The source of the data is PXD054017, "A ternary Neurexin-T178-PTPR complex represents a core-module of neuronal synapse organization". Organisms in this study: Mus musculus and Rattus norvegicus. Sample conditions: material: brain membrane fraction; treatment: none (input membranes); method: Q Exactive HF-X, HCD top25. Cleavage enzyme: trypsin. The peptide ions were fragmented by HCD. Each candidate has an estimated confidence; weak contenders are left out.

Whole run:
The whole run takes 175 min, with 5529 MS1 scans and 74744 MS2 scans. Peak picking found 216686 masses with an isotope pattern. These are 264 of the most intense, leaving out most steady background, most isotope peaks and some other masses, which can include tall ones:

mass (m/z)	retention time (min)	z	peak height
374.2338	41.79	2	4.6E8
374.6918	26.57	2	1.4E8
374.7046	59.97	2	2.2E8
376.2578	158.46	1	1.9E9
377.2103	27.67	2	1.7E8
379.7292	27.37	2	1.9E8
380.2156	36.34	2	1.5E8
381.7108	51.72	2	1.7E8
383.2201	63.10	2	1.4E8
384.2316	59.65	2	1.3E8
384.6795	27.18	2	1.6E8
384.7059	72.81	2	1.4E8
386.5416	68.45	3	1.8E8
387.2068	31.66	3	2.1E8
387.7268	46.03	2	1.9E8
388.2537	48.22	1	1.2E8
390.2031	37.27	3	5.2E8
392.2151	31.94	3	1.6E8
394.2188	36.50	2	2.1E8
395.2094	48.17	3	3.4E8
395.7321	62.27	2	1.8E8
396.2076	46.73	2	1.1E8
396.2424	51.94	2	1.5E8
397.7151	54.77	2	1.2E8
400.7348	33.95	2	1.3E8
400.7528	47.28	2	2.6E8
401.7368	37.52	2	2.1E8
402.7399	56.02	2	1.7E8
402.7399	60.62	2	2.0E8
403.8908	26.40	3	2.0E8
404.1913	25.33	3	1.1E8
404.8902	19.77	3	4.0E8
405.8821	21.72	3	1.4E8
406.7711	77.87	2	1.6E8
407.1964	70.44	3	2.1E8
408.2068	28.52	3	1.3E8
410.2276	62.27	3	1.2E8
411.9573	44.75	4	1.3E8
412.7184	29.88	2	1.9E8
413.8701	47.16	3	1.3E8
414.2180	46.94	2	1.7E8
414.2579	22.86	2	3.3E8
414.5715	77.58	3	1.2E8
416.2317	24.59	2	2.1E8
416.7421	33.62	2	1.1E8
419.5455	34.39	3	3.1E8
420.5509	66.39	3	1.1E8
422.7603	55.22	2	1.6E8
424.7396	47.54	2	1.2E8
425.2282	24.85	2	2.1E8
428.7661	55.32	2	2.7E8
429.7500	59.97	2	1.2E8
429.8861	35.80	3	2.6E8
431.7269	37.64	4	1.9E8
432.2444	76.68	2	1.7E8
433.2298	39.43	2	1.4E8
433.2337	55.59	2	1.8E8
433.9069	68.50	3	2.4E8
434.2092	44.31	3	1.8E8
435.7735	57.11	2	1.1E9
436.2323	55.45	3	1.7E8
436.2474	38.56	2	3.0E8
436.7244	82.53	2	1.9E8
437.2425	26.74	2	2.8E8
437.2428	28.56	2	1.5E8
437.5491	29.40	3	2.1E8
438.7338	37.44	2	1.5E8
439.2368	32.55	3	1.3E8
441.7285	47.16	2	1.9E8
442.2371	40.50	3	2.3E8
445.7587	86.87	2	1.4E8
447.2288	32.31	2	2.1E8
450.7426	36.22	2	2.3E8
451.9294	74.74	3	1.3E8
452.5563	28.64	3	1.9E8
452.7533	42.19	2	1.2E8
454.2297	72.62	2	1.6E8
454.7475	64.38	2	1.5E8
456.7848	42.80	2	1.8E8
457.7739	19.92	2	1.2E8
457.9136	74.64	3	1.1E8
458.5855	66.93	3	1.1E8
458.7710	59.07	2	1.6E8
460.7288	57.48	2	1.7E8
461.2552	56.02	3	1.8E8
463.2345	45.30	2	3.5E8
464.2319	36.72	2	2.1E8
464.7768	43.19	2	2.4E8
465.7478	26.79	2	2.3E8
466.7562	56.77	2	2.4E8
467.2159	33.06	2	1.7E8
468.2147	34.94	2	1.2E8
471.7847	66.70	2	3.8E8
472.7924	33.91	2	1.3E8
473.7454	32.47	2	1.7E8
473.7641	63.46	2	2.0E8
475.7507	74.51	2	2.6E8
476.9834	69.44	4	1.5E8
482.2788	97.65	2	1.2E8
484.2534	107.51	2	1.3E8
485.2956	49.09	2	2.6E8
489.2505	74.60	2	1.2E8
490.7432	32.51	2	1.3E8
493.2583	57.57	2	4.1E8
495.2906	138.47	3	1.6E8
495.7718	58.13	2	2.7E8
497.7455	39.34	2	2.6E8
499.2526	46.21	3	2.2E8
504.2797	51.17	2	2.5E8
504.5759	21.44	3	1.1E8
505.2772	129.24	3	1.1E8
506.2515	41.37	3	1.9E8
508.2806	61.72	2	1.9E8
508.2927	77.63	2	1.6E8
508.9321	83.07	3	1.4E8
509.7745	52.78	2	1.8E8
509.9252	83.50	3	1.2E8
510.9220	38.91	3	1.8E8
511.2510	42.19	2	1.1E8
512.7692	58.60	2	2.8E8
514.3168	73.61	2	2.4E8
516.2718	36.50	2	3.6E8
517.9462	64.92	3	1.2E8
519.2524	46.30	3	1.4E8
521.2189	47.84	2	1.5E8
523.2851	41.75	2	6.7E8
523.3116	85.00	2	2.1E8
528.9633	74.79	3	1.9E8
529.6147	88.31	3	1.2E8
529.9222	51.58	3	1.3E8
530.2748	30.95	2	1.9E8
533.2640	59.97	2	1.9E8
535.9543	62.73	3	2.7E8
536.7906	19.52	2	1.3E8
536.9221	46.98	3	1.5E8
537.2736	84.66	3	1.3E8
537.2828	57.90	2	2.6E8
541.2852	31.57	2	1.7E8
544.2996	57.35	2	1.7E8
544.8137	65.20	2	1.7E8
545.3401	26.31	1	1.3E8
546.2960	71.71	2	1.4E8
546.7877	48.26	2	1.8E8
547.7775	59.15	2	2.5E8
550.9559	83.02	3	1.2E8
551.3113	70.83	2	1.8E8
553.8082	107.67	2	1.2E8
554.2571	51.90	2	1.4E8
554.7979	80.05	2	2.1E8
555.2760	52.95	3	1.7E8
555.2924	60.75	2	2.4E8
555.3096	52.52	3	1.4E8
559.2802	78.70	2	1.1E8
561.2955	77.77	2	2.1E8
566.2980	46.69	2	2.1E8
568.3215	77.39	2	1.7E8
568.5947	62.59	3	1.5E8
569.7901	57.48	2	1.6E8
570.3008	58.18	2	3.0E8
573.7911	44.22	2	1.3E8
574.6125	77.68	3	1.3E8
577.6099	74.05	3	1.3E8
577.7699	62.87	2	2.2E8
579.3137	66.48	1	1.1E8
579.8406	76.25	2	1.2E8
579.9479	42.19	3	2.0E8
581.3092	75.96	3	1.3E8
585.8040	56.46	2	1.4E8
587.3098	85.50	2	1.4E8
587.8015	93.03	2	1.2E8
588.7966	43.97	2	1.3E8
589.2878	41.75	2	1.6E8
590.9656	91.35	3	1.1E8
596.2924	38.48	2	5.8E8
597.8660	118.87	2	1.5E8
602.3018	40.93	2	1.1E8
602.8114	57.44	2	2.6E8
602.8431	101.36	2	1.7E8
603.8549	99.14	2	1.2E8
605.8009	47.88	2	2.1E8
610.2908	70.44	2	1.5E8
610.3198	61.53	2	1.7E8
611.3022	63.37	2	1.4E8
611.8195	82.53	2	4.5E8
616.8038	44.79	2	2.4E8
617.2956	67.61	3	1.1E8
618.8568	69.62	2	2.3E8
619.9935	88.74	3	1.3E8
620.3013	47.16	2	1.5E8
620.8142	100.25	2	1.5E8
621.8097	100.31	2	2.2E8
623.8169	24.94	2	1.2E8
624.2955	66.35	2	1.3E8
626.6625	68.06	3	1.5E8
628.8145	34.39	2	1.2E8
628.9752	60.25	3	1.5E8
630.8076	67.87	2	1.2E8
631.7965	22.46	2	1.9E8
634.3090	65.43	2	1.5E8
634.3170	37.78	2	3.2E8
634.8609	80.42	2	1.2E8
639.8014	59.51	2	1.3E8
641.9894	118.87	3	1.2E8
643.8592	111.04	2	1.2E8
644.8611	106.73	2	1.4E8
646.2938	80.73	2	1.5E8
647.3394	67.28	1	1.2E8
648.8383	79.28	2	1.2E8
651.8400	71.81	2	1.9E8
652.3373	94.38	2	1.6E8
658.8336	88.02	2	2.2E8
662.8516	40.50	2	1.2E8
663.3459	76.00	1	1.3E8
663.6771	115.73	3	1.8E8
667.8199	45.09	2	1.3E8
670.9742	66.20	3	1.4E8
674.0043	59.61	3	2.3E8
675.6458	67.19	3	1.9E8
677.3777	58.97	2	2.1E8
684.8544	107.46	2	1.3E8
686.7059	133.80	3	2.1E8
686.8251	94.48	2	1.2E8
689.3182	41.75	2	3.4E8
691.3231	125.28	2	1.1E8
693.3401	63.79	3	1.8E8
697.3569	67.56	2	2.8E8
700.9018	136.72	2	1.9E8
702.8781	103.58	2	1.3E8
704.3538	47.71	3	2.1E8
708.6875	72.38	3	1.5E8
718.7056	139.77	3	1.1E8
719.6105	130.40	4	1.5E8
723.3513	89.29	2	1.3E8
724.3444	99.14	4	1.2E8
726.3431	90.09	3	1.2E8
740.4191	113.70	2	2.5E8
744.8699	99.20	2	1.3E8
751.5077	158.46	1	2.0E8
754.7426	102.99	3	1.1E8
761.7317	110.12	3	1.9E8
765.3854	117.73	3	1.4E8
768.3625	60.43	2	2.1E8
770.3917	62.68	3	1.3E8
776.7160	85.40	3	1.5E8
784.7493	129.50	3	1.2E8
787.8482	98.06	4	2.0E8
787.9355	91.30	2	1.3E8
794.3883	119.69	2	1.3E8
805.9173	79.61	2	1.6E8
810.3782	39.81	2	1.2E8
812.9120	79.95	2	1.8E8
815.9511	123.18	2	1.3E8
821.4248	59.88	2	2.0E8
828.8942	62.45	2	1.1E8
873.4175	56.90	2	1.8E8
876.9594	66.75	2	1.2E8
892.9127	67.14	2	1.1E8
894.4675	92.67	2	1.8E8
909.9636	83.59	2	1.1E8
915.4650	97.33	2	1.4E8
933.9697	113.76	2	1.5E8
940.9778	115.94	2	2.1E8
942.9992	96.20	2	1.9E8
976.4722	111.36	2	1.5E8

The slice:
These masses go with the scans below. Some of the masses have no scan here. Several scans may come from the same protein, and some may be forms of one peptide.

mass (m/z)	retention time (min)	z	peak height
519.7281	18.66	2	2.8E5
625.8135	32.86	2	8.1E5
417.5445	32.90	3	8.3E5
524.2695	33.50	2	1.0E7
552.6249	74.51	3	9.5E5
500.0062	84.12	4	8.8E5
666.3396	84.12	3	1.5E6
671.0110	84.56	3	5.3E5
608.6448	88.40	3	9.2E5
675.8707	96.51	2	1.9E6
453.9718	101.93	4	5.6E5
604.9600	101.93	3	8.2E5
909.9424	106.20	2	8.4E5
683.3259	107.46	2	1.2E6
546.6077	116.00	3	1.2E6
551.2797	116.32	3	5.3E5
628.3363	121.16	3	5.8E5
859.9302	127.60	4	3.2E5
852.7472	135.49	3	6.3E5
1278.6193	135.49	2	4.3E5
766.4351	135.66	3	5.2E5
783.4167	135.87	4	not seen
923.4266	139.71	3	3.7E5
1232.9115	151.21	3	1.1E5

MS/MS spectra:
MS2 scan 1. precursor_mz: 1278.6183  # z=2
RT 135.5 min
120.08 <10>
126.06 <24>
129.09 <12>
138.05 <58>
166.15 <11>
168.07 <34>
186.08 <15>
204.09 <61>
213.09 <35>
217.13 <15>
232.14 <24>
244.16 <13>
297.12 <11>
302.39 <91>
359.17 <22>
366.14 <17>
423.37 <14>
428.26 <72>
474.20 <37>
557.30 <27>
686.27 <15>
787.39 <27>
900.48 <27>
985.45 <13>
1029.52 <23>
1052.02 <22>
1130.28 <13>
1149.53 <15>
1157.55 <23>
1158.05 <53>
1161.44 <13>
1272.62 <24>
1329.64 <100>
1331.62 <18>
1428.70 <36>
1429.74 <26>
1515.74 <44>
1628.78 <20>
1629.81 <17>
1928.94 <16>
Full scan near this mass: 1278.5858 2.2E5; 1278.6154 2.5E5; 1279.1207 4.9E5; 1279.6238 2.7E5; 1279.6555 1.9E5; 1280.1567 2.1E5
Peak identities:
immonium F	120.08
y2	232.14
internal-PFN	359.17
y4	428.26
internal-DPFN	474.20
y5	557.30
internal-PDPFND	686.27
y7	787.39
y8	900.48
y9	1029.52
y21++	1157.55
y21++ isotope	1158.05
y11	1272.62
y12	1329.64
y13	1428.70
y14	1515.74
Candidate peptides: {"ELPDPFNDLSVGGWEITEEPVGR": "99%"}

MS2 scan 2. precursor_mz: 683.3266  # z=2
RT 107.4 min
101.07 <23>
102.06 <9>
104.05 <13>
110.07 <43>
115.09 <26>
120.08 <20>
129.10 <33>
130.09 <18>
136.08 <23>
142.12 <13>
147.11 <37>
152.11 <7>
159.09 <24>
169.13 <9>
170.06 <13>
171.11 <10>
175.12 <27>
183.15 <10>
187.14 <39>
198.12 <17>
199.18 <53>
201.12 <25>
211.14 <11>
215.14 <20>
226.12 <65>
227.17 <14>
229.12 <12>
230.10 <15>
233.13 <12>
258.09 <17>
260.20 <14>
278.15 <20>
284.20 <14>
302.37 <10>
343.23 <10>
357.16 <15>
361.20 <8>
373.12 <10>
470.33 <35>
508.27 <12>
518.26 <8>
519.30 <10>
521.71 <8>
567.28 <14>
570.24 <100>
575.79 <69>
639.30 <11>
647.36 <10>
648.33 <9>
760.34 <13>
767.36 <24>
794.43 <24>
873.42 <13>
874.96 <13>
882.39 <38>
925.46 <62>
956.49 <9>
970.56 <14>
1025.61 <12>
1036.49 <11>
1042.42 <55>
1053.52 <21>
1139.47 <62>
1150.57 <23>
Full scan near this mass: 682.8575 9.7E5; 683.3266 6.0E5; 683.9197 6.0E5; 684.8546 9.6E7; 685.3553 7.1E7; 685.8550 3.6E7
Peak identities:
immonium Q	101.07
immonium M	104.05
immonium F	120.08
immonium W	159.09
y1	175.12
a2	199.18
b2	227.17
y2	361.20
internal-PC[+57.0215]D	373.12
y3	508.27
y7++	521.71
y8++	570.24
y4	639.30
y5	767.36
y6	882.39
y7	1042.42
y8	1139.47
Candidate peptides: {"LLPC[+57.0215]DQMFWR": "99%"}
Another precursor seems to contribute: LTPQMFQQLMK (2+), giving y1 147.11, b2 215.14, y2 278.15, y4 519.30, y5 647.36, y6 794.43, y7 925.46, y8 1053.52, y9 1150.57

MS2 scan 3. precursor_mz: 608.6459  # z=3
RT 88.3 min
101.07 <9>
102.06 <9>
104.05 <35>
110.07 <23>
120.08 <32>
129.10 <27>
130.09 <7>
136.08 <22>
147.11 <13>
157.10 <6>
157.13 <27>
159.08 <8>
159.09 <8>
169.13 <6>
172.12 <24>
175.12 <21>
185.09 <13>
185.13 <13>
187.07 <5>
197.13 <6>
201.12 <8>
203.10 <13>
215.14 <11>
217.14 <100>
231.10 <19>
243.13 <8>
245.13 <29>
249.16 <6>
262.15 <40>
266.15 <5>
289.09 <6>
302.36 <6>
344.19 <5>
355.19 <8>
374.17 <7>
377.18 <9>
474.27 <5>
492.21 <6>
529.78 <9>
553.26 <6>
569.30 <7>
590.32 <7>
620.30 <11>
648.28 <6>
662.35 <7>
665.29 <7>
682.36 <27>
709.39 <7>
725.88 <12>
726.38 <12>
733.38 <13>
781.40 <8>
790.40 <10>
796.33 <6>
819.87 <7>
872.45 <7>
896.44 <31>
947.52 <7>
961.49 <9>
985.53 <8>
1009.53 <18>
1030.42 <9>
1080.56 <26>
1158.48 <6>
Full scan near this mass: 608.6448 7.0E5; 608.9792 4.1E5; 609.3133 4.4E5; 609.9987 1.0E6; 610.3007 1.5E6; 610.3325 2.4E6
Peak identities:
immonium E	102.06
immonium M	104.05
immonium Y	136.08
internal-SP-CO	157.10
y1	175.12
internal-SP	185.09
internal-LE-CO	215.14
a2	217.14
internal-LE	243.13
b2	245.13
y2	262.15
internal-PSVA	355.19
b3	374.17
y3	377.18
y4	492.21
y10++	590.32
y5	620.30
y12++	682.36
y13++	725.88
y13++ isotope	726.38
y6	733.38
y14-H2O++	781.40
y14++	790.40
y7	896.44
y8	1009.53
y9	1080.56
Candidate peptides: {"MLESPSVAIYIKDDSR": "99%"}
Another precursor seems to contribute: ALITEHQSFMEEMTR (3+), giving b2 185.13, y5 665.29, y6 796.33, y8 1030.42, y9 1158.48

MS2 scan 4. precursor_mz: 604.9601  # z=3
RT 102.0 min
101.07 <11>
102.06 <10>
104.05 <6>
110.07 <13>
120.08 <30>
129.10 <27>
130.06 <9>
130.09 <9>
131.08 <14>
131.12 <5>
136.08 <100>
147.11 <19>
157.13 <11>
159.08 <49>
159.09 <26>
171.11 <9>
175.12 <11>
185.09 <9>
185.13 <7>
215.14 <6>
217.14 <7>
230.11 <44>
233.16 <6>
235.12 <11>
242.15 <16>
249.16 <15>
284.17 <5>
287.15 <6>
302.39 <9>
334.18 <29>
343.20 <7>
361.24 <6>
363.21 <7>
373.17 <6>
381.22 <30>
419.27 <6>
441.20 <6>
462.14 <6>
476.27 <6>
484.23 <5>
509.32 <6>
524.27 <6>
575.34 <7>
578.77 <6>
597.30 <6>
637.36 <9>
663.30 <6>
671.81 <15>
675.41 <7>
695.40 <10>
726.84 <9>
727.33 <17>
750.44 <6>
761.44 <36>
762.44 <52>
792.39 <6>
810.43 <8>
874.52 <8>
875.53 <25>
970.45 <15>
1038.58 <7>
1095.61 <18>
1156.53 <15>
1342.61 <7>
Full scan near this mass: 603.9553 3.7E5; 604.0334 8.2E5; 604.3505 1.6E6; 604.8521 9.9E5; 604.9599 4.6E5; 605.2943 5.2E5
Peak identities:
immonium Q	101.07
immonium H	110.07
y1-H2O	129.10
y1-NH3	130.09
a2	131.08
y1	147.11
b2	159.08
immonium W	159.09
b3	230.11
internal-GAL	242.15
y2	284.17
b4	343.20
y3-H2O	363.21
y3	381.22
internal-WC[+57.0215]D	462.14
y4	509.32
y8++	578.77
y9-NH3++	663.30
y9++	671.81
y5	695.40
y10-H2O++	726.84
y10-NH3++	727.33
y11++	792.39
y6	810.43
y7	970.45
y8	1156.53
y9	1342.61
Candidate peptides: {"TGALQWWC[+57.0215]DWKPHK": "99%"}

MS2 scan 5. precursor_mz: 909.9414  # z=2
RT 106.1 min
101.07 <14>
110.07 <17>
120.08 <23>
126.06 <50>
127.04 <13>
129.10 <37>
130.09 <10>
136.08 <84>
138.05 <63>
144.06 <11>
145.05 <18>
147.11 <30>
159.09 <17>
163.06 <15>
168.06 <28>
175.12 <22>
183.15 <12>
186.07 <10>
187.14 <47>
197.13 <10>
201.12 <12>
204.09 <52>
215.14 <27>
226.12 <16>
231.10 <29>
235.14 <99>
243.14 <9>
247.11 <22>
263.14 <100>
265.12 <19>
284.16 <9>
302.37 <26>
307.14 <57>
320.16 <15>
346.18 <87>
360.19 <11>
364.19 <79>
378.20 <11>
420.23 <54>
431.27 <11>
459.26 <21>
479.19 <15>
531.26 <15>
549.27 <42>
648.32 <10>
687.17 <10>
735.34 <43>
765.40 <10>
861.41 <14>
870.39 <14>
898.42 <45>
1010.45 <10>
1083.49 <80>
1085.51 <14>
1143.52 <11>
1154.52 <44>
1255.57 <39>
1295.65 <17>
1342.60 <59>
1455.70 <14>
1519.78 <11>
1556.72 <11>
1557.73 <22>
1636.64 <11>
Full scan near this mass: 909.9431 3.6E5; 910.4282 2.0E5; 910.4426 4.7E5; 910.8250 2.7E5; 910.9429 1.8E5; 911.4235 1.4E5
Peak identities:
immonium Q	101.07
y1-H2O	129.10
y1-NH3	130.09
immonium Y	136.08
y1	147.11
immonium W	159.09
internal-TL-CO	187.14
internal-TL-H2O	197.13
internal-LS	201.12
internal-TL	215.14
a2	235.14
internal-EL	243.14
internal-YT-H2O	247.11
b2	263.14
internal-YT	265.12
y2	307.14
b3-H2O	346.18
internal-YTL-H2O	360.19
b3	364.19
internal-YTL	378.20
y3	420.23
b4-H2O	459.26
internal-YWE	479.19
y4-H2O	531.26
y4	549.27
y5	735.34
y6	898.42
y8	1083.49
y9	1154.52
y10	1255.57
y11	1342.60
y12	1455.70
y13	1556.72
Candidate peptides: {"VYTLSTAGQYWELC[+57.0215]K": "99%"}

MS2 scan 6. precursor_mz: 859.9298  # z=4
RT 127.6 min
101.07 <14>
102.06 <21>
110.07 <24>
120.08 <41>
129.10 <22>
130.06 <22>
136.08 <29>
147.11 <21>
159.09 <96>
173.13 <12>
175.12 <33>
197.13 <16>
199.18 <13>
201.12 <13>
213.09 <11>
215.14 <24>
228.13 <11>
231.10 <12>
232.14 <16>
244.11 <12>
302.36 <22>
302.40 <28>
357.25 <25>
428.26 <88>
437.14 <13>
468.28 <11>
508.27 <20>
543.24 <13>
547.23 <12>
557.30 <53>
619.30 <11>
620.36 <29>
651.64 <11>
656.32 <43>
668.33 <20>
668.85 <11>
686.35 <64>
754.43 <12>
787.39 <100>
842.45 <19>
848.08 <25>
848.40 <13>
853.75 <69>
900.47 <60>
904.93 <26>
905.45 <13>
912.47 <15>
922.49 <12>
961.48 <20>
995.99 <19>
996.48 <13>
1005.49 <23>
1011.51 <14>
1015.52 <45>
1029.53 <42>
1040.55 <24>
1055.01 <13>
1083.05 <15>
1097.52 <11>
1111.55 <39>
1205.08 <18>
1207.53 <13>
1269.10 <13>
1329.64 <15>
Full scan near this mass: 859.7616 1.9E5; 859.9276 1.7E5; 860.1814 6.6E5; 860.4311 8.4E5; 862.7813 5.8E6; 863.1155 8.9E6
Compared with scan 1, the neutral mass is about 880.47 Da heavier. The peaks in common include that scan's y2, y4, y5, y7, y8, y9 and y12.
Peak identities:
immonium E	102.06
immonium F	120.08
immonium W	159.09
internal-LS-CO	173.13
y1	175.12
internal-PV	197.13
internal-LS	201.12
internal-DP	213.09
internal-IT	215.14
internal-TE	231.10
y2	232.14
internal-GW	244.11
y4	428.26
internal-PKEL	468.28
internal-PSKDD	543.24
y5	557.30
b6	656.32
b12++	668.33
y6	686.35
y7	787.39
y8	900.47
b16++	904.93
b17++	961.48
b18-H2O++	995.99
b18-NH3++	996.48
y9-H2O	1011.51
y9	1029.53
b20++	1083.05
b21++	1111.55
y22-H2O++	1205.08
b23++	1269.10
y12	1329.64
Candidate peptides: {"IPSKDDPKELPDPFNDLSVGGWEITEEPVGR": "99%"}

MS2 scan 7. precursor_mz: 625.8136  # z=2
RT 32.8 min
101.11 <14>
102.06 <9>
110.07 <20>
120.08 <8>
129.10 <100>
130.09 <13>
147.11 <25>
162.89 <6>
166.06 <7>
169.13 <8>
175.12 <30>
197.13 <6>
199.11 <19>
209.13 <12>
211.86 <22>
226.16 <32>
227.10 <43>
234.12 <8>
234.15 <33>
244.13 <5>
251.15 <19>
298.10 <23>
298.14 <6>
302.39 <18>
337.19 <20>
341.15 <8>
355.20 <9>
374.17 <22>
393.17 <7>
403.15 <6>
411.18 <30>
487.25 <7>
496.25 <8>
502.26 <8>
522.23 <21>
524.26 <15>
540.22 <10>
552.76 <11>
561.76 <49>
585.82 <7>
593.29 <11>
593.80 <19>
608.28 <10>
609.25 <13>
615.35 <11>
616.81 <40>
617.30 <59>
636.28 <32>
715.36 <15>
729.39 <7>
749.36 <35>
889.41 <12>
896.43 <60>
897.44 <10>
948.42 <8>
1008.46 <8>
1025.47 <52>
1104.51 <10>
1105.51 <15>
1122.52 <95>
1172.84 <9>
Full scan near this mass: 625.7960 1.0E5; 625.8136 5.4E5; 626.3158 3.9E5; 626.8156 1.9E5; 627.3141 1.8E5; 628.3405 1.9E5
Peak identities:
a1	101.11
immonium E	102.06
immonium F	120.08
y1-H2O	129.10
y1-NH3	130.09
y1	147.11
internal-PE-CO	199.11
b2-NH3	209.13
b2	226.16
internal-PE	227.10
y2	234.15
b3-H2O	337.19
b3	355.20
internal-PEF	374.17
internal-NC[+57.0215]Q	403.15
internal-PEFI	487.25
y4	522.23
b9++	552.76
y9++	561.76
b5	615.35
prec-H2O++	616.81
prec-NH3++	617.30
y5	636.28
b6	729.39
y6	749.36
y7	896.43
y8	1025.47
b9	1104.51
y9-NH3	1105.51
y9	1122.52
Candidate peptides: {"KPEFINC[+57.0215]QSK": "99%"}

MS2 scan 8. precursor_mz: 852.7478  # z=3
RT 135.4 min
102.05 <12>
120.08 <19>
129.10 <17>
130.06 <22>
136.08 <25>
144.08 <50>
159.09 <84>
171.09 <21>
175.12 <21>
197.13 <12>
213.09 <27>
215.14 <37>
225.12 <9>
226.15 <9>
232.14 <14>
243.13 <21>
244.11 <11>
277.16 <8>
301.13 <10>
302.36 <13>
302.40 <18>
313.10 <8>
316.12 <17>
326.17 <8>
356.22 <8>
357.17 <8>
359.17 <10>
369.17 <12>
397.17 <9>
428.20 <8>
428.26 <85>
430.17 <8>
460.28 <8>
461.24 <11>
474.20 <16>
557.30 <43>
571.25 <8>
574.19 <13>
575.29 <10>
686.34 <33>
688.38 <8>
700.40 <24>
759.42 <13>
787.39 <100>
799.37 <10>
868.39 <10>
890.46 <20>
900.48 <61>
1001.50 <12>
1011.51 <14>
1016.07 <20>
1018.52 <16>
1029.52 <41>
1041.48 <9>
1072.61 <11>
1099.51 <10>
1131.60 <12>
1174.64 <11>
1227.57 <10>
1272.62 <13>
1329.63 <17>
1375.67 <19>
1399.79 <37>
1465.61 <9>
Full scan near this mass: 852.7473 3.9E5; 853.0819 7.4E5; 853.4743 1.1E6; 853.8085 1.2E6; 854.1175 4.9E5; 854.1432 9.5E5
The same neutral mass as scan 1, in a different charge state and at about the same time. Shared peaks include that scan's y2, y4, y5, y7, y8, y9, y11 and y12.
Peak identities:
a1	102.05
immonium F	120.08
immonium W	159.09
y1	175.12
internal-PV	197.13
internal-PD	213.09
a2	215.14
b2-H2O	225.12
y2	232.14
b2	243.13
internal-GW	244.11
internal-GGW	301.13
internal-LPD	326.17
internal-PFN	359.17
y4	428.26
internal-GGWE	430.17
internal-DPFN	474.20
y5	557.30
internal-PDPFN	571.25
y6	686.34
y7	787.39
y8	900.48
y9-H2O	1011.51
y9	1029.52
b9	1041.48
b11	1227.57
y11	1272.62
y12	1329.63
Candidate peptides: {"ELPDPFNDLSVGGWEITEEPVGR": "99%"}
Another precursor seems to contribute: EDAVLYLLEIPKGETVTILAQSR (3+), giving b3 316.12, y4 461.24, y11 1174.64, y13 1399.79

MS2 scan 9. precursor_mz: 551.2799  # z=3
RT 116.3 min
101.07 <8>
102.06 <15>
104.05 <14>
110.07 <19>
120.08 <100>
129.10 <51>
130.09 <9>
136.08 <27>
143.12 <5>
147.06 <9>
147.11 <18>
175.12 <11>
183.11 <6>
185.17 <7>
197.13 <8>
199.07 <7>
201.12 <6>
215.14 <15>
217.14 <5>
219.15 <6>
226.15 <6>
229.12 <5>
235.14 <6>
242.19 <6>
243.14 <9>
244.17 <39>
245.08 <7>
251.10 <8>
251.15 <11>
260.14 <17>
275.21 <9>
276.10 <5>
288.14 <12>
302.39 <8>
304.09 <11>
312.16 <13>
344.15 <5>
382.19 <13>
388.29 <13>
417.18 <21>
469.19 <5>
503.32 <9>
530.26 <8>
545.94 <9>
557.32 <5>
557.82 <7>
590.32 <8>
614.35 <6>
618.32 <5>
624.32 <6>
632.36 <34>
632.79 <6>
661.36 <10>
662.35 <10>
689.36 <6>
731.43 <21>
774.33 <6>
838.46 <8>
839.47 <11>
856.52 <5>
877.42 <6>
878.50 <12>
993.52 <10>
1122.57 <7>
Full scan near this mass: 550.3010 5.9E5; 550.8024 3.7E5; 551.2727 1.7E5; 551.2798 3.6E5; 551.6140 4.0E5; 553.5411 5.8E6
Peak identities:
immonium E	102.06
immonium F	120.08
y1-H2O	129.10
y1-NH3	130.09
y1	147.11
y2	275.21
internal-VED	344.15
y3	388.29
b3	417.18
y4	503.32
b4	530.26
y5-H2O	614.35
y10++	618.32
y5	632.36
y6	731.43
b6	774.33
y7	878.50
y8	993.52
y9	1122.57
Candidate peptides: {"LC[+57.0215]E[+14.0157]LEDFVEDLKK": "70%"}

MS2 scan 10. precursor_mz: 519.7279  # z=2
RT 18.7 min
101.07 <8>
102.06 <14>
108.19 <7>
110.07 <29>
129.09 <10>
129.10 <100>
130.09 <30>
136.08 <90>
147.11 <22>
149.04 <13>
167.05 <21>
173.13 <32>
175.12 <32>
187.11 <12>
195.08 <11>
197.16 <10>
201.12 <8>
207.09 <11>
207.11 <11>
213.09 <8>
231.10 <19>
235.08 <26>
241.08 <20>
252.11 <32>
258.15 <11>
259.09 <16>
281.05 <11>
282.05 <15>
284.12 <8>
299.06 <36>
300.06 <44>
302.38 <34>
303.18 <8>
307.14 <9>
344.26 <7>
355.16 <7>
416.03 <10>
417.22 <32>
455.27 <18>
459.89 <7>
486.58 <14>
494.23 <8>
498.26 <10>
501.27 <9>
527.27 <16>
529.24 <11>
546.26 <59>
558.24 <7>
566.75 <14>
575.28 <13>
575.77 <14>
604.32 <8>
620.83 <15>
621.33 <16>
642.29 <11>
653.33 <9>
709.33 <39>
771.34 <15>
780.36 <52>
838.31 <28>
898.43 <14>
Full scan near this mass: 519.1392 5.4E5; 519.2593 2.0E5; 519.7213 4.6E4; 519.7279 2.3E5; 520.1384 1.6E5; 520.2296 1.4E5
Peak identities:
immonium Q	101.07
a1	102.06
immonium Y	136.08
y1	175.12
a2	231.10
b2-H2O	241.08
b2	259.09
y2	303.18
y3	417.22
y4-NH3	529.24
y4	546.26
y5	709.33
y6	780.36
Candidate peptides: {"EEAYENQR": "99%"}

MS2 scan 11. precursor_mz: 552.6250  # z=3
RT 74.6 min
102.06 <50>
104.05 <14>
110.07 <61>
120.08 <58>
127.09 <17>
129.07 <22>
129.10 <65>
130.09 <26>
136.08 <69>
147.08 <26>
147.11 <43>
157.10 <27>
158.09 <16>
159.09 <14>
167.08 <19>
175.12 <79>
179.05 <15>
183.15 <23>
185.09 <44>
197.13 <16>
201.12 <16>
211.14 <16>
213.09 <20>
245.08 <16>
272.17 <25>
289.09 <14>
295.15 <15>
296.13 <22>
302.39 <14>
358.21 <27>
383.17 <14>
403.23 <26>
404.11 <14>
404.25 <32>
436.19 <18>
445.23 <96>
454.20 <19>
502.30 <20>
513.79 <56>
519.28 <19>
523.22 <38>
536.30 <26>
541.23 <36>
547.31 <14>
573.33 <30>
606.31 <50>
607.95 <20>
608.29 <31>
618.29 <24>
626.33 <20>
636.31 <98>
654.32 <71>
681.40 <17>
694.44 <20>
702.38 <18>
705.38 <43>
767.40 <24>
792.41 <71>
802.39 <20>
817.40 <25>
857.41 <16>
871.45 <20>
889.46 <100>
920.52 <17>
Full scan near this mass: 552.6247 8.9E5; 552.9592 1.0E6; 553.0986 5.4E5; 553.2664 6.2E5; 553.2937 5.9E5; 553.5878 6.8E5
Peak identities:
immonium H	110.07
y1-H2O	129.10
y1-NH3	130.09
y1	147.11
internal-PS-CO	157.10
internal-PS-H2O	167.08
internal-IP-CO	183.15
internal-PS	185.09
internal-SL	201.12
internal-IP	211.14
b3	296.13
b4	383.17
y4	404.25
b5-H2O	436.19
y9++	445.23
b5	454.20
y5	519.28
b6-H2O	523.22
b6	541.23
y6	606.31
b13-NH3++	618.29
a7	626.33
b7-H2O	636.31
b7	654.32
y7	705.38
b8	767.40
y8	792.41
y9-H2O	871.45
y9	889.46
Candidate peptides: {"SAHSASLIPSVSN[+0.9840]GSLK": "98%"}

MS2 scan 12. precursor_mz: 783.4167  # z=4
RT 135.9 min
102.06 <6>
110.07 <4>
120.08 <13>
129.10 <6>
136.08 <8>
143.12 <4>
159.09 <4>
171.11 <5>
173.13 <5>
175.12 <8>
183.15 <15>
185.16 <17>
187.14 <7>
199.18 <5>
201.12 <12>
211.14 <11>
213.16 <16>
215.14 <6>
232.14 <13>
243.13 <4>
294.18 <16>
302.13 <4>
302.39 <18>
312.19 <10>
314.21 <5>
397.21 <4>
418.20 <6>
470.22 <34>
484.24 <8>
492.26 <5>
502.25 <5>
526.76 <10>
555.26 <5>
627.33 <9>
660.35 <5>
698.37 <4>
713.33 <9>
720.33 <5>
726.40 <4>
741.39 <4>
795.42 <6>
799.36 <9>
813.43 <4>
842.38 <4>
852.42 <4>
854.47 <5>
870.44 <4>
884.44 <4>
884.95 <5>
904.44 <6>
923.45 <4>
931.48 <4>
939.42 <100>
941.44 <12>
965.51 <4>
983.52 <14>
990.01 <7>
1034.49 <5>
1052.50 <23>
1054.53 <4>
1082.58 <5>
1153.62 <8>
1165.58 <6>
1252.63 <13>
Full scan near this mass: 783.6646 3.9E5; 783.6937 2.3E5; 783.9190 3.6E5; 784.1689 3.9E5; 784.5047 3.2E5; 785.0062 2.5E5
Peak identities:
immonium E	102.06
immonium H	110.07
internal-VA-CO	143.12
immonium W	159.09
internal-VA	171.11
internal-VT-CO	173.13
y1	175.12
internal-PI-CO	183.15
a2	185.16
internal-IT-CO	187.14
internal-VT	201.12
internal-PI	211.14
b2	213.16
internal-IT	215.14
y2	232.14
internal-LE	243.13
internal-PIT-H2O	294.18
internal-SDV	302.13
internal-PIT	312.19
b3	314.21
internal-EVAP	397.21
y4	418.20
y9++	470.22
y10++	526.76
y5	555.26
internal-PITLSD	627.33
y7	713.33
b7	741.39
y8	842.38
b8	854.47
y17++	884.44
y17++ isotope	884.95
y9	939.42
b9-H2O	965.51
b9	983.52
y10-H2O	1034.49
y10	1052.50
b10	1082.58
b11	1153.62
y11	1165.58
y12	1252.63
Candidate peptides: {"LVTSGPWLEVAPITLSDVSIIPESAHADGR": "99%"}

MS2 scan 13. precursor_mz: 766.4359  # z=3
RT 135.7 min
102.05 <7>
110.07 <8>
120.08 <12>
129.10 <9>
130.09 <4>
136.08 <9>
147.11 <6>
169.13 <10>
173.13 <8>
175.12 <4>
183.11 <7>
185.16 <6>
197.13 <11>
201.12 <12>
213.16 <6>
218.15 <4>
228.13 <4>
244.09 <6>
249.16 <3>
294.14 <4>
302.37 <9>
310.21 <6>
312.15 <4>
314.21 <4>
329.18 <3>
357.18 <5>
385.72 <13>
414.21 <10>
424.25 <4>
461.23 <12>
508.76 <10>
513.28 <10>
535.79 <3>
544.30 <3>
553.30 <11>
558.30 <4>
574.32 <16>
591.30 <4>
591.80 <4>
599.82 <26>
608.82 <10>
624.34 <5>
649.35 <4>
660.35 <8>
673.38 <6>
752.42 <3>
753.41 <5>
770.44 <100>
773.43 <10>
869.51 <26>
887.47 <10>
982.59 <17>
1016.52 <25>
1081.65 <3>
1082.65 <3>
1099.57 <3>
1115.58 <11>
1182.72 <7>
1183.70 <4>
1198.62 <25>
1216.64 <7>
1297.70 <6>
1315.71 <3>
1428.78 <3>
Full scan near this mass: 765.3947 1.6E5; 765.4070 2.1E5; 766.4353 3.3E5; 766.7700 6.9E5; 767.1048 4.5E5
Peak identities:
immonium E	102.05
immonium H	110.07
immonium F	120.08
y1-H2O	129.10
y1-NH3	130.09
immonium Y	136.08
y1	147.11
internal-VP-CO	169.13
internal-VL-CO	185.16
internal-VP	197.13
y2-NH3	201.12
internal-VL	213.16
y2	218.15
internal-LN	228.13
internal-NE	244.09
a2	249.16
internal-LVP	310.21
internal-TVL	314.21
y3-H2O	329.18
internal-LNE	357.18
y7++	385.72
b3	414.21
internal-PVLN	424.25
y4	461.23
b8++	508.76
b4	513.28
internal-PVLNE	553.30
b9++	558.30
y5	574.32
b10-H2O++	599.82
b10++	608.82
internal-PVLNEA	624.34
b11-H2O++	649.35
b5	660.35
y6	673.38
y7-NH3	753.41
y7	770.44
b6	773.43
y8	869.51
b7	887.47
y9	982.59
b8	1016.52
y10	1081.65
y10 isotope	1082.65
b9	1115.58
y11	1182.72
y11 isotope	1183.70
b10-H2O	1198.62
b10	1216.64
b11-H2O	1297.70
b11	1315.71
b12	1428.78
Candidate peptides: {"YLHVFLNEVTVLVPVLNEAK": "99%"}

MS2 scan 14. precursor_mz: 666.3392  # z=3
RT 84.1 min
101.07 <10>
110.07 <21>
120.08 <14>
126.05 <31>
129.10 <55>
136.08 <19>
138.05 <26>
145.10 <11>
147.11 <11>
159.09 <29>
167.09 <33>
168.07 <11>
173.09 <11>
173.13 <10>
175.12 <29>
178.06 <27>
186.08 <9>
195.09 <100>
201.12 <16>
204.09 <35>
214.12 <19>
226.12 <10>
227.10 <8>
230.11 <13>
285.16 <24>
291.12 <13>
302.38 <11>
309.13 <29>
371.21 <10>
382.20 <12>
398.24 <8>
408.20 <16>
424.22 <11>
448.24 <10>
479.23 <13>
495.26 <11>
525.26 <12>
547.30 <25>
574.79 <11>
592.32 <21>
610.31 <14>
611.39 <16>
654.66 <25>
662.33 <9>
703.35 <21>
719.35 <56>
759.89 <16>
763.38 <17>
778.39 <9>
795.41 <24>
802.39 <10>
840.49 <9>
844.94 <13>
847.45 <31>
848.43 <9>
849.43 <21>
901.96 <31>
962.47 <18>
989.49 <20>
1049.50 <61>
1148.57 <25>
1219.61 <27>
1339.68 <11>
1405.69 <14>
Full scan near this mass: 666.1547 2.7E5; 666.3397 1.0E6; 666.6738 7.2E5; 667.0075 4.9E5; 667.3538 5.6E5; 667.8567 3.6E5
Peak identities:
immonium H	110.07
immonium W	159.09
a2	167.09
y1	175.12
b2	195.09
internal-NV	214.12
internal-NVA	285.16
b3-H2O	291.12
b3	309.13
internal-ALW	371.21
internal-NVAL	398.24
b4	408.20
y7++	424.22
b5	479.23
y9++	525.26
y4	547.30
y10++	574.79
b6	592.32
y11++	610.31
y5	662.33
y12++	703.35
y6	719.35
y13++	759.89
b7	778.39
y14++	795.41
y15++	844.94
y7	847.45
b8	849.43
y16++	901.96
y8	962.47
y9	1049.50
y10	1148.57
y11	1219.61
y12	1405.69
Candidate peptides: {"GHNVALWAVSDKGDVLC[+57.0215]R": "99%"}

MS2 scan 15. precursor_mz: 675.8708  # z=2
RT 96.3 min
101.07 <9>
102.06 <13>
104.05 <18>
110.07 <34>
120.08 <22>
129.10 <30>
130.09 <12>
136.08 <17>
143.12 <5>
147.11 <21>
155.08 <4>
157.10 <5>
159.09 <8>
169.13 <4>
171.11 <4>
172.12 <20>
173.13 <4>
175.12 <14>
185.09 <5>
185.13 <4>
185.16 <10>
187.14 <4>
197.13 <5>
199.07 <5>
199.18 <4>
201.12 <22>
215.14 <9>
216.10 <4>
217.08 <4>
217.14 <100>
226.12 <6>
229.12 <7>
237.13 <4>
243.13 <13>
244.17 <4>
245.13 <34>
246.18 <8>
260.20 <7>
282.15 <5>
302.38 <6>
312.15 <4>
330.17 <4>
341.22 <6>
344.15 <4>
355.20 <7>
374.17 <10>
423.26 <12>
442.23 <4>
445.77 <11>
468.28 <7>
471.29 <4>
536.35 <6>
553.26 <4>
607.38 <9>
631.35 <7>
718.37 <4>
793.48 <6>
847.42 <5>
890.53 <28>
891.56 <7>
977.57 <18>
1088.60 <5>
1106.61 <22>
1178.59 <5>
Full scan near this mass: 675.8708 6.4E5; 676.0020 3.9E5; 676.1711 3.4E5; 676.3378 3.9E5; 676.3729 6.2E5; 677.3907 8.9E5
Against scan 3, this peptide measures about 473.19 Da lighter. The peaks in common include that scan's b2 and b3. Shifted by that mass, divided by the ion's charge: scan 3's y5 to 147.11 (y1 here), y6 to 260.20 (y2 here), y7 to 423.26 (y3 here), y9 to 607.38 (y5 here), y12++ to 445.77 (y8++ here).
Peak identities:
immonium E	102.06
immonium M	104.05
y1-H2O	129.10
y1-NH3	130.09
immonium Y	136.08
internal-VA-CO	143.12
y1	147.11
internal-SP-CO	157.10
internal-VA	171.11
internal-SP	185.09
internal-AI	185.13
internal-ES-H2O	199.07
internal-LE-CO	215.14
internal-ES	217.08
a2	217.14
internal-LE	243.13
b2	245.13
y2	260.20
internal-LES-H2O	312.15
internal-LES	330.17
internal-PSVA	355.20
b3	374.17
y3	423.26
y8++	445.77
internal-PSVAI	468.28
y5	607.38
internal-PSVAIY	631.35
y7	793.48
y8	890.53
y9	977.57
y10-H2O	1088.60
y10	1106.61
Candidate peptides: {"MLESPSVAIYIK": "99%"}

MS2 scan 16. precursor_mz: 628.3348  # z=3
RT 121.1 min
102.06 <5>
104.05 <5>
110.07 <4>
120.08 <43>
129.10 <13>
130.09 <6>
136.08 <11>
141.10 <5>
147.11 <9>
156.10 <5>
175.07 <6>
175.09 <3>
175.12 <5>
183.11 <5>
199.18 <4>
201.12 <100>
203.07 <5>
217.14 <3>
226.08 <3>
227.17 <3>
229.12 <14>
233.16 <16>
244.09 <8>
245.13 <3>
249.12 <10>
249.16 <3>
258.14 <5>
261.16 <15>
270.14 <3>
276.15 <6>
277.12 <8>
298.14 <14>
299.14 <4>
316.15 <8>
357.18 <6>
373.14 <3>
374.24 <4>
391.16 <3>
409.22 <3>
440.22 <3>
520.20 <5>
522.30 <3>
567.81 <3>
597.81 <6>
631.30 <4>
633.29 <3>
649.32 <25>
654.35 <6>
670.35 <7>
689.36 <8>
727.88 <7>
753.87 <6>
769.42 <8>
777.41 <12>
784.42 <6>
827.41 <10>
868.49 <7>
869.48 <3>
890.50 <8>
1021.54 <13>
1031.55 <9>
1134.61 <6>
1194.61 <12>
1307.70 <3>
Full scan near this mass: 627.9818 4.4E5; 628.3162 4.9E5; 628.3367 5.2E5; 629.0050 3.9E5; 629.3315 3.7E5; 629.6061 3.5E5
Peak identities:
immonium E	102.06
immonium H	110.07
immonium F	120.08
y1-H2O	129.10
y1-NH3	130.09
immonium Y	136.08
y1	147.11
a2	175.07
b2	203.07
y4-H2O++	258.14
b3-H2O	298.14
b3-H2O isotope	299.14
b3	316.15
internal-ILF	374.24
internal-IYY	440.22
y9++	597.81
y10++	654.35
y5	670.35
y11++	727.88
y6	769.42
y12++	784.42
y7	868.49
y7 isotope	869.48
y8	1031.55
y9	1194.61
y10	1307.70
Candidate peptides: {"DSILFIYYVVHEEKK": "95%"}

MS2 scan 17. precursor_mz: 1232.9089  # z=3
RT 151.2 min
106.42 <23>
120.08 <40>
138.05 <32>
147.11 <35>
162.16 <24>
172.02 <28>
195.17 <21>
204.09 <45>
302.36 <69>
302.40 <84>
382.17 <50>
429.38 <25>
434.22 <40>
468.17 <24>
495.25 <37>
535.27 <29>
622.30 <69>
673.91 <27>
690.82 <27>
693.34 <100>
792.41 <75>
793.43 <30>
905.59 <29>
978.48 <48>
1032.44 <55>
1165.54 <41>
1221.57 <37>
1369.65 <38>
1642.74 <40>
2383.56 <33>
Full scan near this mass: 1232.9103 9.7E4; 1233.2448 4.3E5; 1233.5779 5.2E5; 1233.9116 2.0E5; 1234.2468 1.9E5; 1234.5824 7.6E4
Peak identities:
immonium F	120.08
y1	147.11
b4	382.17
y4	434.22
b5	495.25
y5	535.27
y6	622.30
y7	693.34
y8	792.41
y9	978.48
y11	1221.57
Candidate peptides: {"[-17.0265]-QVNGIDPNRDSAEFDLLFENAFDQWVASTASEK": "90%"}

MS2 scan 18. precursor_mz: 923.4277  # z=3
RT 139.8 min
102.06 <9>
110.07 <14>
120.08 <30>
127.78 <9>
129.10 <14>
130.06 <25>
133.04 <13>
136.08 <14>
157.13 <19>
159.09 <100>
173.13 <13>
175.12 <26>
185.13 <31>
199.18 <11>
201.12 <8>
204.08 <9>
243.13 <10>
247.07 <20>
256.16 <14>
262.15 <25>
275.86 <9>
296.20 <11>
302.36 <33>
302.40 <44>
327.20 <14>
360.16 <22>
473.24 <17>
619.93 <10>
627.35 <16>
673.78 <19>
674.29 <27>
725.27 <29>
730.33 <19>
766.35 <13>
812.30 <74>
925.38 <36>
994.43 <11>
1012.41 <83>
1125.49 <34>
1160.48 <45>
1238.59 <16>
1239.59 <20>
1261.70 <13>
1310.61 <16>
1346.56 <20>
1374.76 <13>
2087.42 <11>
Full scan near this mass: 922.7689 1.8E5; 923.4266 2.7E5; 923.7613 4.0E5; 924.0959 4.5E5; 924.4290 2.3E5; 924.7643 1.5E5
Peak identities:
immonium E	102.06
immonium C(cam)	133.04
a2	157.13
immonium W	159.09
internal-LS-CO	173.13
y1	175.12
b2	185.13
internal-LS	201.12
internal-DM	247.07
b3	256.16
y2	262.15
b4	327.20
y5	725.27
y6	812.30
y7	925.38
y8	1012.41
y9	1125.49
b11	1160.48
y10	1238.59
y10 isotope	1239.59
b12	1346.56
Candidate peptides: {"LAAATEQDMNDWLALLSLSC[+71.0371]C[+57.0215]ESR": "75%"}

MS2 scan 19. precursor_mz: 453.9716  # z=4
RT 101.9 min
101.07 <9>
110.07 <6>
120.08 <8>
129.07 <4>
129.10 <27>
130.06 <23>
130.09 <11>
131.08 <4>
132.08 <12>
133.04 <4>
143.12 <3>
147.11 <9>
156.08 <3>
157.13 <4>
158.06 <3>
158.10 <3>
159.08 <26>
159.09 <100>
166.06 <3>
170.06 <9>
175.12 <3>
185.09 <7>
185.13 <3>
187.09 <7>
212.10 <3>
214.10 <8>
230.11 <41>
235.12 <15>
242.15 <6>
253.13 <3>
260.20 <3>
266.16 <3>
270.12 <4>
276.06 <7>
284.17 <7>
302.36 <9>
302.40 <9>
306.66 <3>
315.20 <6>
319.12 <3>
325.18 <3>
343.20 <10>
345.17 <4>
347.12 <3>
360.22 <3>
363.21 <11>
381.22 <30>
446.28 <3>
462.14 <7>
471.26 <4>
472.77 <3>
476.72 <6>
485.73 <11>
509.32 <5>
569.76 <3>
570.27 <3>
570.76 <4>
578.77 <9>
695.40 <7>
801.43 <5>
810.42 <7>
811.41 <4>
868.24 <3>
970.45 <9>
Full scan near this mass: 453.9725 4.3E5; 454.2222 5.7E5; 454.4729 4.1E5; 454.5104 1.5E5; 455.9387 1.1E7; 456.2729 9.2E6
Same neutral mass as scan 4, in a different charge state and at about the same time. Recurring here: that scan's y1, y2, y3, y4, y5, y6, y7 and y8++.
Peak identities:
immonium Q	101.07
immonium H	110.07
internal-GA	129.07
y1-H2O	129.10
y1-NH3	130.09
a2	131.08
immonium C(cam)	133.04
y1	147.11
internal-AL-CO	157.13
b2	159.08
immonium W	159.09
internal-AL	185.13
b3-H2O	212.10
b3	230.11
internal-PH	235.12
internal-LQ	242.15
y2-H2O	266.16
internal-C[+57.0215]D	276.06
y2	284.17
a4	315.20
internal-WC[+57.0215]-CO	319.12
b4-H2O	325.18
b4	343.20
internal-WC[+57.0215]	347.12
y3-H2O	363.21
y3	381.22
internal-WC[+57.0215]D	462.14
b5	471.26
y7-H2O++	476.72
y7++	485.73
y4	509.32
y8-H2O++	569.76
y8-H2O++ isotope	570.27
y8++	578.77
y5	695.40
y6	810.42
y6 isotope	811.41
y7	970.45
Candidate peptides: {"TGALQWWC[+57.0215]DWKPHK": "99%"}

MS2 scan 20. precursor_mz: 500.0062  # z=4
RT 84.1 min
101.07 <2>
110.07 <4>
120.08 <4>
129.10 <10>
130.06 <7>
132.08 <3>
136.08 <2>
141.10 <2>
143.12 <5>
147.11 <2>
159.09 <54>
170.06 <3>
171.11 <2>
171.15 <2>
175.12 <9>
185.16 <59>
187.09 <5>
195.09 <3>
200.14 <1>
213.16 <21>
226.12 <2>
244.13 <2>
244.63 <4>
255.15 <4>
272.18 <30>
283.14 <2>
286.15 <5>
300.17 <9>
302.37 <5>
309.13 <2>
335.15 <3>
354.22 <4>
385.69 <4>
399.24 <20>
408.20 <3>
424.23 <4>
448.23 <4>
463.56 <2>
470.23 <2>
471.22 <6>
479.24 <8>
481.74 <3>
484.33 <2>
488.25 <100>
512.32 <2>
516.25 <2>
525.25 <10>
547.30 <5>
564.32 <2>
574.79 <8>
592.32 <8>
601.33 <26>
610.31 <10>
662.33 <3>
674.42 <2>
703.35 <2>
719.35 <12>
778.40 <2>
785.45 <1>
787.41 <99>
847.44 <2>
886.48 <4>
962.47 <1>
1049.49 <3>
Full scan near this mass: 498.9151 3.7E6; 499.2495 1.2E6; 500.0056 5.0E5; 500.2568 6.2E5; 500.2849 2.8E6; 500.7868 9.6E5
The same neutral mass as scan 14, at another charge and at about the same time. Shared peaks include that scan's y7, y7++, y8, y9, y9++, y10++, y11++ and y12++.
Peak identities:
immonium H	110.07
immonium W	159.09
y1	175.12
b2	195.09
b3	309.13
y2	335.15
b4	408.20
y7++	424.23
y3	448.23
b5	479.24
y8++	481.74
y9-H2O++	516.25
y9++	525.25
y4	547.30
a6	564.32
y10++	574.79
b6	592.32
y11++	610.31
y5	662.33
y12++	703.35
y6	719.35
b7	778.40
y7	847.44
y8	962.47
y9	1049.49
Candidate peptides: {"GHNVALWAVSDKGDVLC[+57.0215]R": "99%"}
Another precursor seems to contribute: LVWIPSER (2+), giving b2 213.16, b3 399.24, y4 488.25, b4 512.32, y5 601.33, y6 787.41, y7 886.48

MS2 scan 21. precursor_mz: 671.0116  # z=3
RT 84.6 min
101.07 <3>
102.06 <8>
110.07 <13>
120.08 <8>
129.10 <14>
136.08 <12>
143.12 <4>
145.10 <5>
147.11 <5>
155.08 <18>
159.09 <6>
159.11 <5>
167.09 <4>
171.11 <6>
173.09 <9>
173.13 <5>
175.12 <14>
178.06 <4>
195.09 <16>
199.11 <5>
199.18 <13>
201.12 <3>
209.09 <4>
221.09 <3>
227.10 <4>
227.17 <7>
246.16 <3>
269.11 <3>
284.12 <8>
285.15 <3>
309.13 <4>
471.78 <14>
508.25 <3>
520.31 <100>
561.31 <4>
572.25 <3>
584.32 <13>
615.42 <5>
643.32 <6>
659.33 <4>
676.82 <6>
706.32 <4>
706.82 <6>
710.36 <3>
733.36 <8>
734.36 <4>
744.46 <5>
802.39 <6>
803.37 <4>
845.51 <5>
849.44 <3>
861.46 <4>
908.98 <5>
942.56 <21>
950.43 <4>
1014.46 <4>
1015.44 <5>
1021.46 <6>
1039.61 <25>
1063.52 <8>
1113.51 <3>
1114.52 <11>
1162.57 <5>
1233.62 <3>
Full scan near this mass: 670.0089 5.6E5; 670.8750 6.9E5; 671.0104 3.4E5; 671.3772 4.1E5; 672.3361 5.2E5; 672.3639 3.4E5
Relative to scan 14, the neutral mass is about 14.02 Da heavier. Recurring here: that scan's b2, b3, b8 and y1. Shifted by that mass: that scan's y4 to 561.31, y6 to 733.36, y7 to 861.46, y9 to 1063.52, y10 to 1162.57.
Peak identities:
immonium H	110.07
immonium W	159.09
a2	167.09
y1	175.12
b2	195.09
internal-NVA	285.15
b3	309.13
y4	561.31
y5-NH3	659.33
y12++	710.36
y6	733.36
y6 isotope	734.36
b8	849.44
y7	861.46
y16++	908.98
y9	1063.52
y10	1162.57
y11	1233.62
Candidate peptides: {"GHNVALWAVSDKGDVLC[+71.0371]R": "70%"}

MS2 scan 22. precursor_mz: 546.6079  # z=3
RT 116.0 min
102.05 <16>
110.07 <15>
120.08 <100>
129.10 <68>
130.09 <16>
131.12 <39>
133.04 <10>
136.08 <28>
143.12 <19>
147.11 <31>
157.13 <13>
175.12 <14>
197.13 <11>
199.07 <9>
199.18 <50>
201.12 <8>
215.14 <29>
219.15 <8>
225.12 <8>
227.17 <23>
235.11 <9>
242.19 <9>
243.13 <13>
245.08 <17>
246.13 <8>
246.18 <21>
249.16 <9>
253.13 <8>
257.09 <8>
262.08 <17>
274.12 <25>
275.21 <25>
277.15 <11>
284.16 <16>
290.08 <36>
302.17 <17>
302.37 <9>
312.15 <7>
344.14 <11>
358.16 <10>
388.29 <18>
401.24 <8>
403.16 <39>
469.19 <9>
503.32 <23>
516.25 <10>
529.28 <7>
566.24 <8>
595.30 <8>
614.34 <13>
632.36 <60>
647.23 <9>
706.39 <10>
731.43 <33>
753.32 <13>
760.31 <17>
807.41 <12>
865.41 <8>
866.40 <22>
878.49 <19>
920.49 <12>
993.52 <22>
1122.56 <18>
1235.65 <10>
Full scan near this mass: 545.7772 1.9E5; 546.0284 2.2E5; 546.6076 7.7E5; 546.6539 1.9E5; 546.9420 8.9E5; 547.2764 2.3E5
Peak identities:
immonium E	102.05
immonium F	120.08
y1-H2O	129.10
y1-NH3	130.09
immonium C(cam)	133.04
y1	147.11
internal-EL-CO	215.14
internal-EL-H2O	225.12
internal-LK	242.19
internal-EL	243.13
internal-ED	245.08
a2	246.13
internal-C[+57.0215]E-CO	262.08
b2	274.12
y2	275.21
internal-C[+57.0215]E	290.08
internal-VED	344.14
internal-LED	358.16
y3	388.29
b3	403.16
y4	503.32
b4	516.25
y5-H2O	614.34
y5	632.36
y6	731.43
b6	760.31
y7	878.49
y8	993.52
y9	1122.56
y10	1235.65
Candidate peptides: {"LC[+57.0215]ELEDFVEDLKK": "99%"}

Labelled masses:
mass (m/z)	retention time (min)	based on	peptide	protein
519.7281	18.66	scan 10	EEAYENQR	Tecpr1
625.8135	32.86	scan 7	KPEFINC[+57.0215]QSK	Stxbp6
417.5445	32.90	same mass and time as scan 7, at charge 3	KPEFINC[+57.0215]QSK	Stxbp6
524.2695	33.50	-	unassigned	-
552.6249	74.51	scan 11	SAHSASLIPSVSN[+0.9840]GSLK	Skt
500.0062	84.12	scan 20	GHNVALWAVSDKGDVLC[+57.0215]R	Tecpr1
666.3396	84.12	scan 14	GHNVALWAVSDKGDVLC[+57.0215]R	Tecpr1
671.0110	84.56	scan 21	GHNVALWAVSDKGDVLC[+71.0371]R (uncertain)	Tecpr1, if the peptide is right
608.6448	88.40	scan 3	MLESPSVAIYIKDDSR	Skt
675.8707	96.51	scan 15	MLESPSVAIYIK	Skt
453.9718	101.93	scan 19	TGALQWWC[+57.0215]DWKPHK	Tecpr1
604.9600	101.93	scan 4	TGALQWWC[+57.0215]DWKPHK	Tecpr1
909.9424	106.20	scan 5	VYTLSTAGQYWELC[+57.0215]K	Tecpr1
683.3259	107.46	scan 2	LLPC[+57.0215]DQMFWR	Tecpr1
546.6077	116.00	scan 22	LC[+57.0215]ELEDFVEDLKK	Skt
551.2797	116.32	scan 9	LC[+57.0215]E[+14.0157]LEDFVEDLKK (uncertain)	Skt, if the peptide is right
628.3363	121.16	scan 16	DSILFIYYVVHEEKK	Tecpr1
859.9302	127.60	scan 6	IPSKDDPKELPDPFNDLSVGGWEITEEPVGR	Tecpr1
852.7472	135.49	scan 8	ELPDPFNDLSVGGWEITEEPVGR	Tecpr1
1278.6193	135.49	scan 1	ELPDPFNDLSVGGWEITEEPVGR	Tecpr1
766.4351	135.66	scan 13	YLHVFLNEVTVLVPVLNEAK	Tecpr1
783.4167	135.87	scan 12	LVTSGPWLEVAPITLSDVSIIPESAHADGR	Tecpr1
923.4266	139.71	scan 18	LAAATEQDMNDWLALLSLSC[+71.0371]C[+57.0215]ESR (uncertain)	Tecpr1, if the peptide is right
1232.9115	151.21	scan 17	[-17.0265]-QVNGIDPNRDSAEFDLLFENAFDQWVASTASEK	Stxbp6

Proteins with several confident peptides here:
- Scans 1, 2, 4, 5, 6, 8, 10, 12, 13, 14, 16, 19 and 20: 10 peptides of Tectonin beta-propeller repeat-containing protein 1 (Tecpr1, Q80VP0). These scans cover residues 15-29, 69-76, 178-208, 617-630, 649-683, 760-769 and 925-972 of its 1166 residues. Scans 18 and 21 may belong here too.
- Scans 3, 11, 15 and 22: 4 peptides of Sickle tail protein (Skt, A2AQ25). These scans cover residues 226-241, 725-737 and 1849-1865 of its 1946 residues. Scan 9 may belong here too.
- Scans 7 and 17: 2 peptides of Syntaxin-binding protein 6 (Stxbp6, Q8R3T5). These scans cover residues 87-119 and 138-147 of its 210 residues.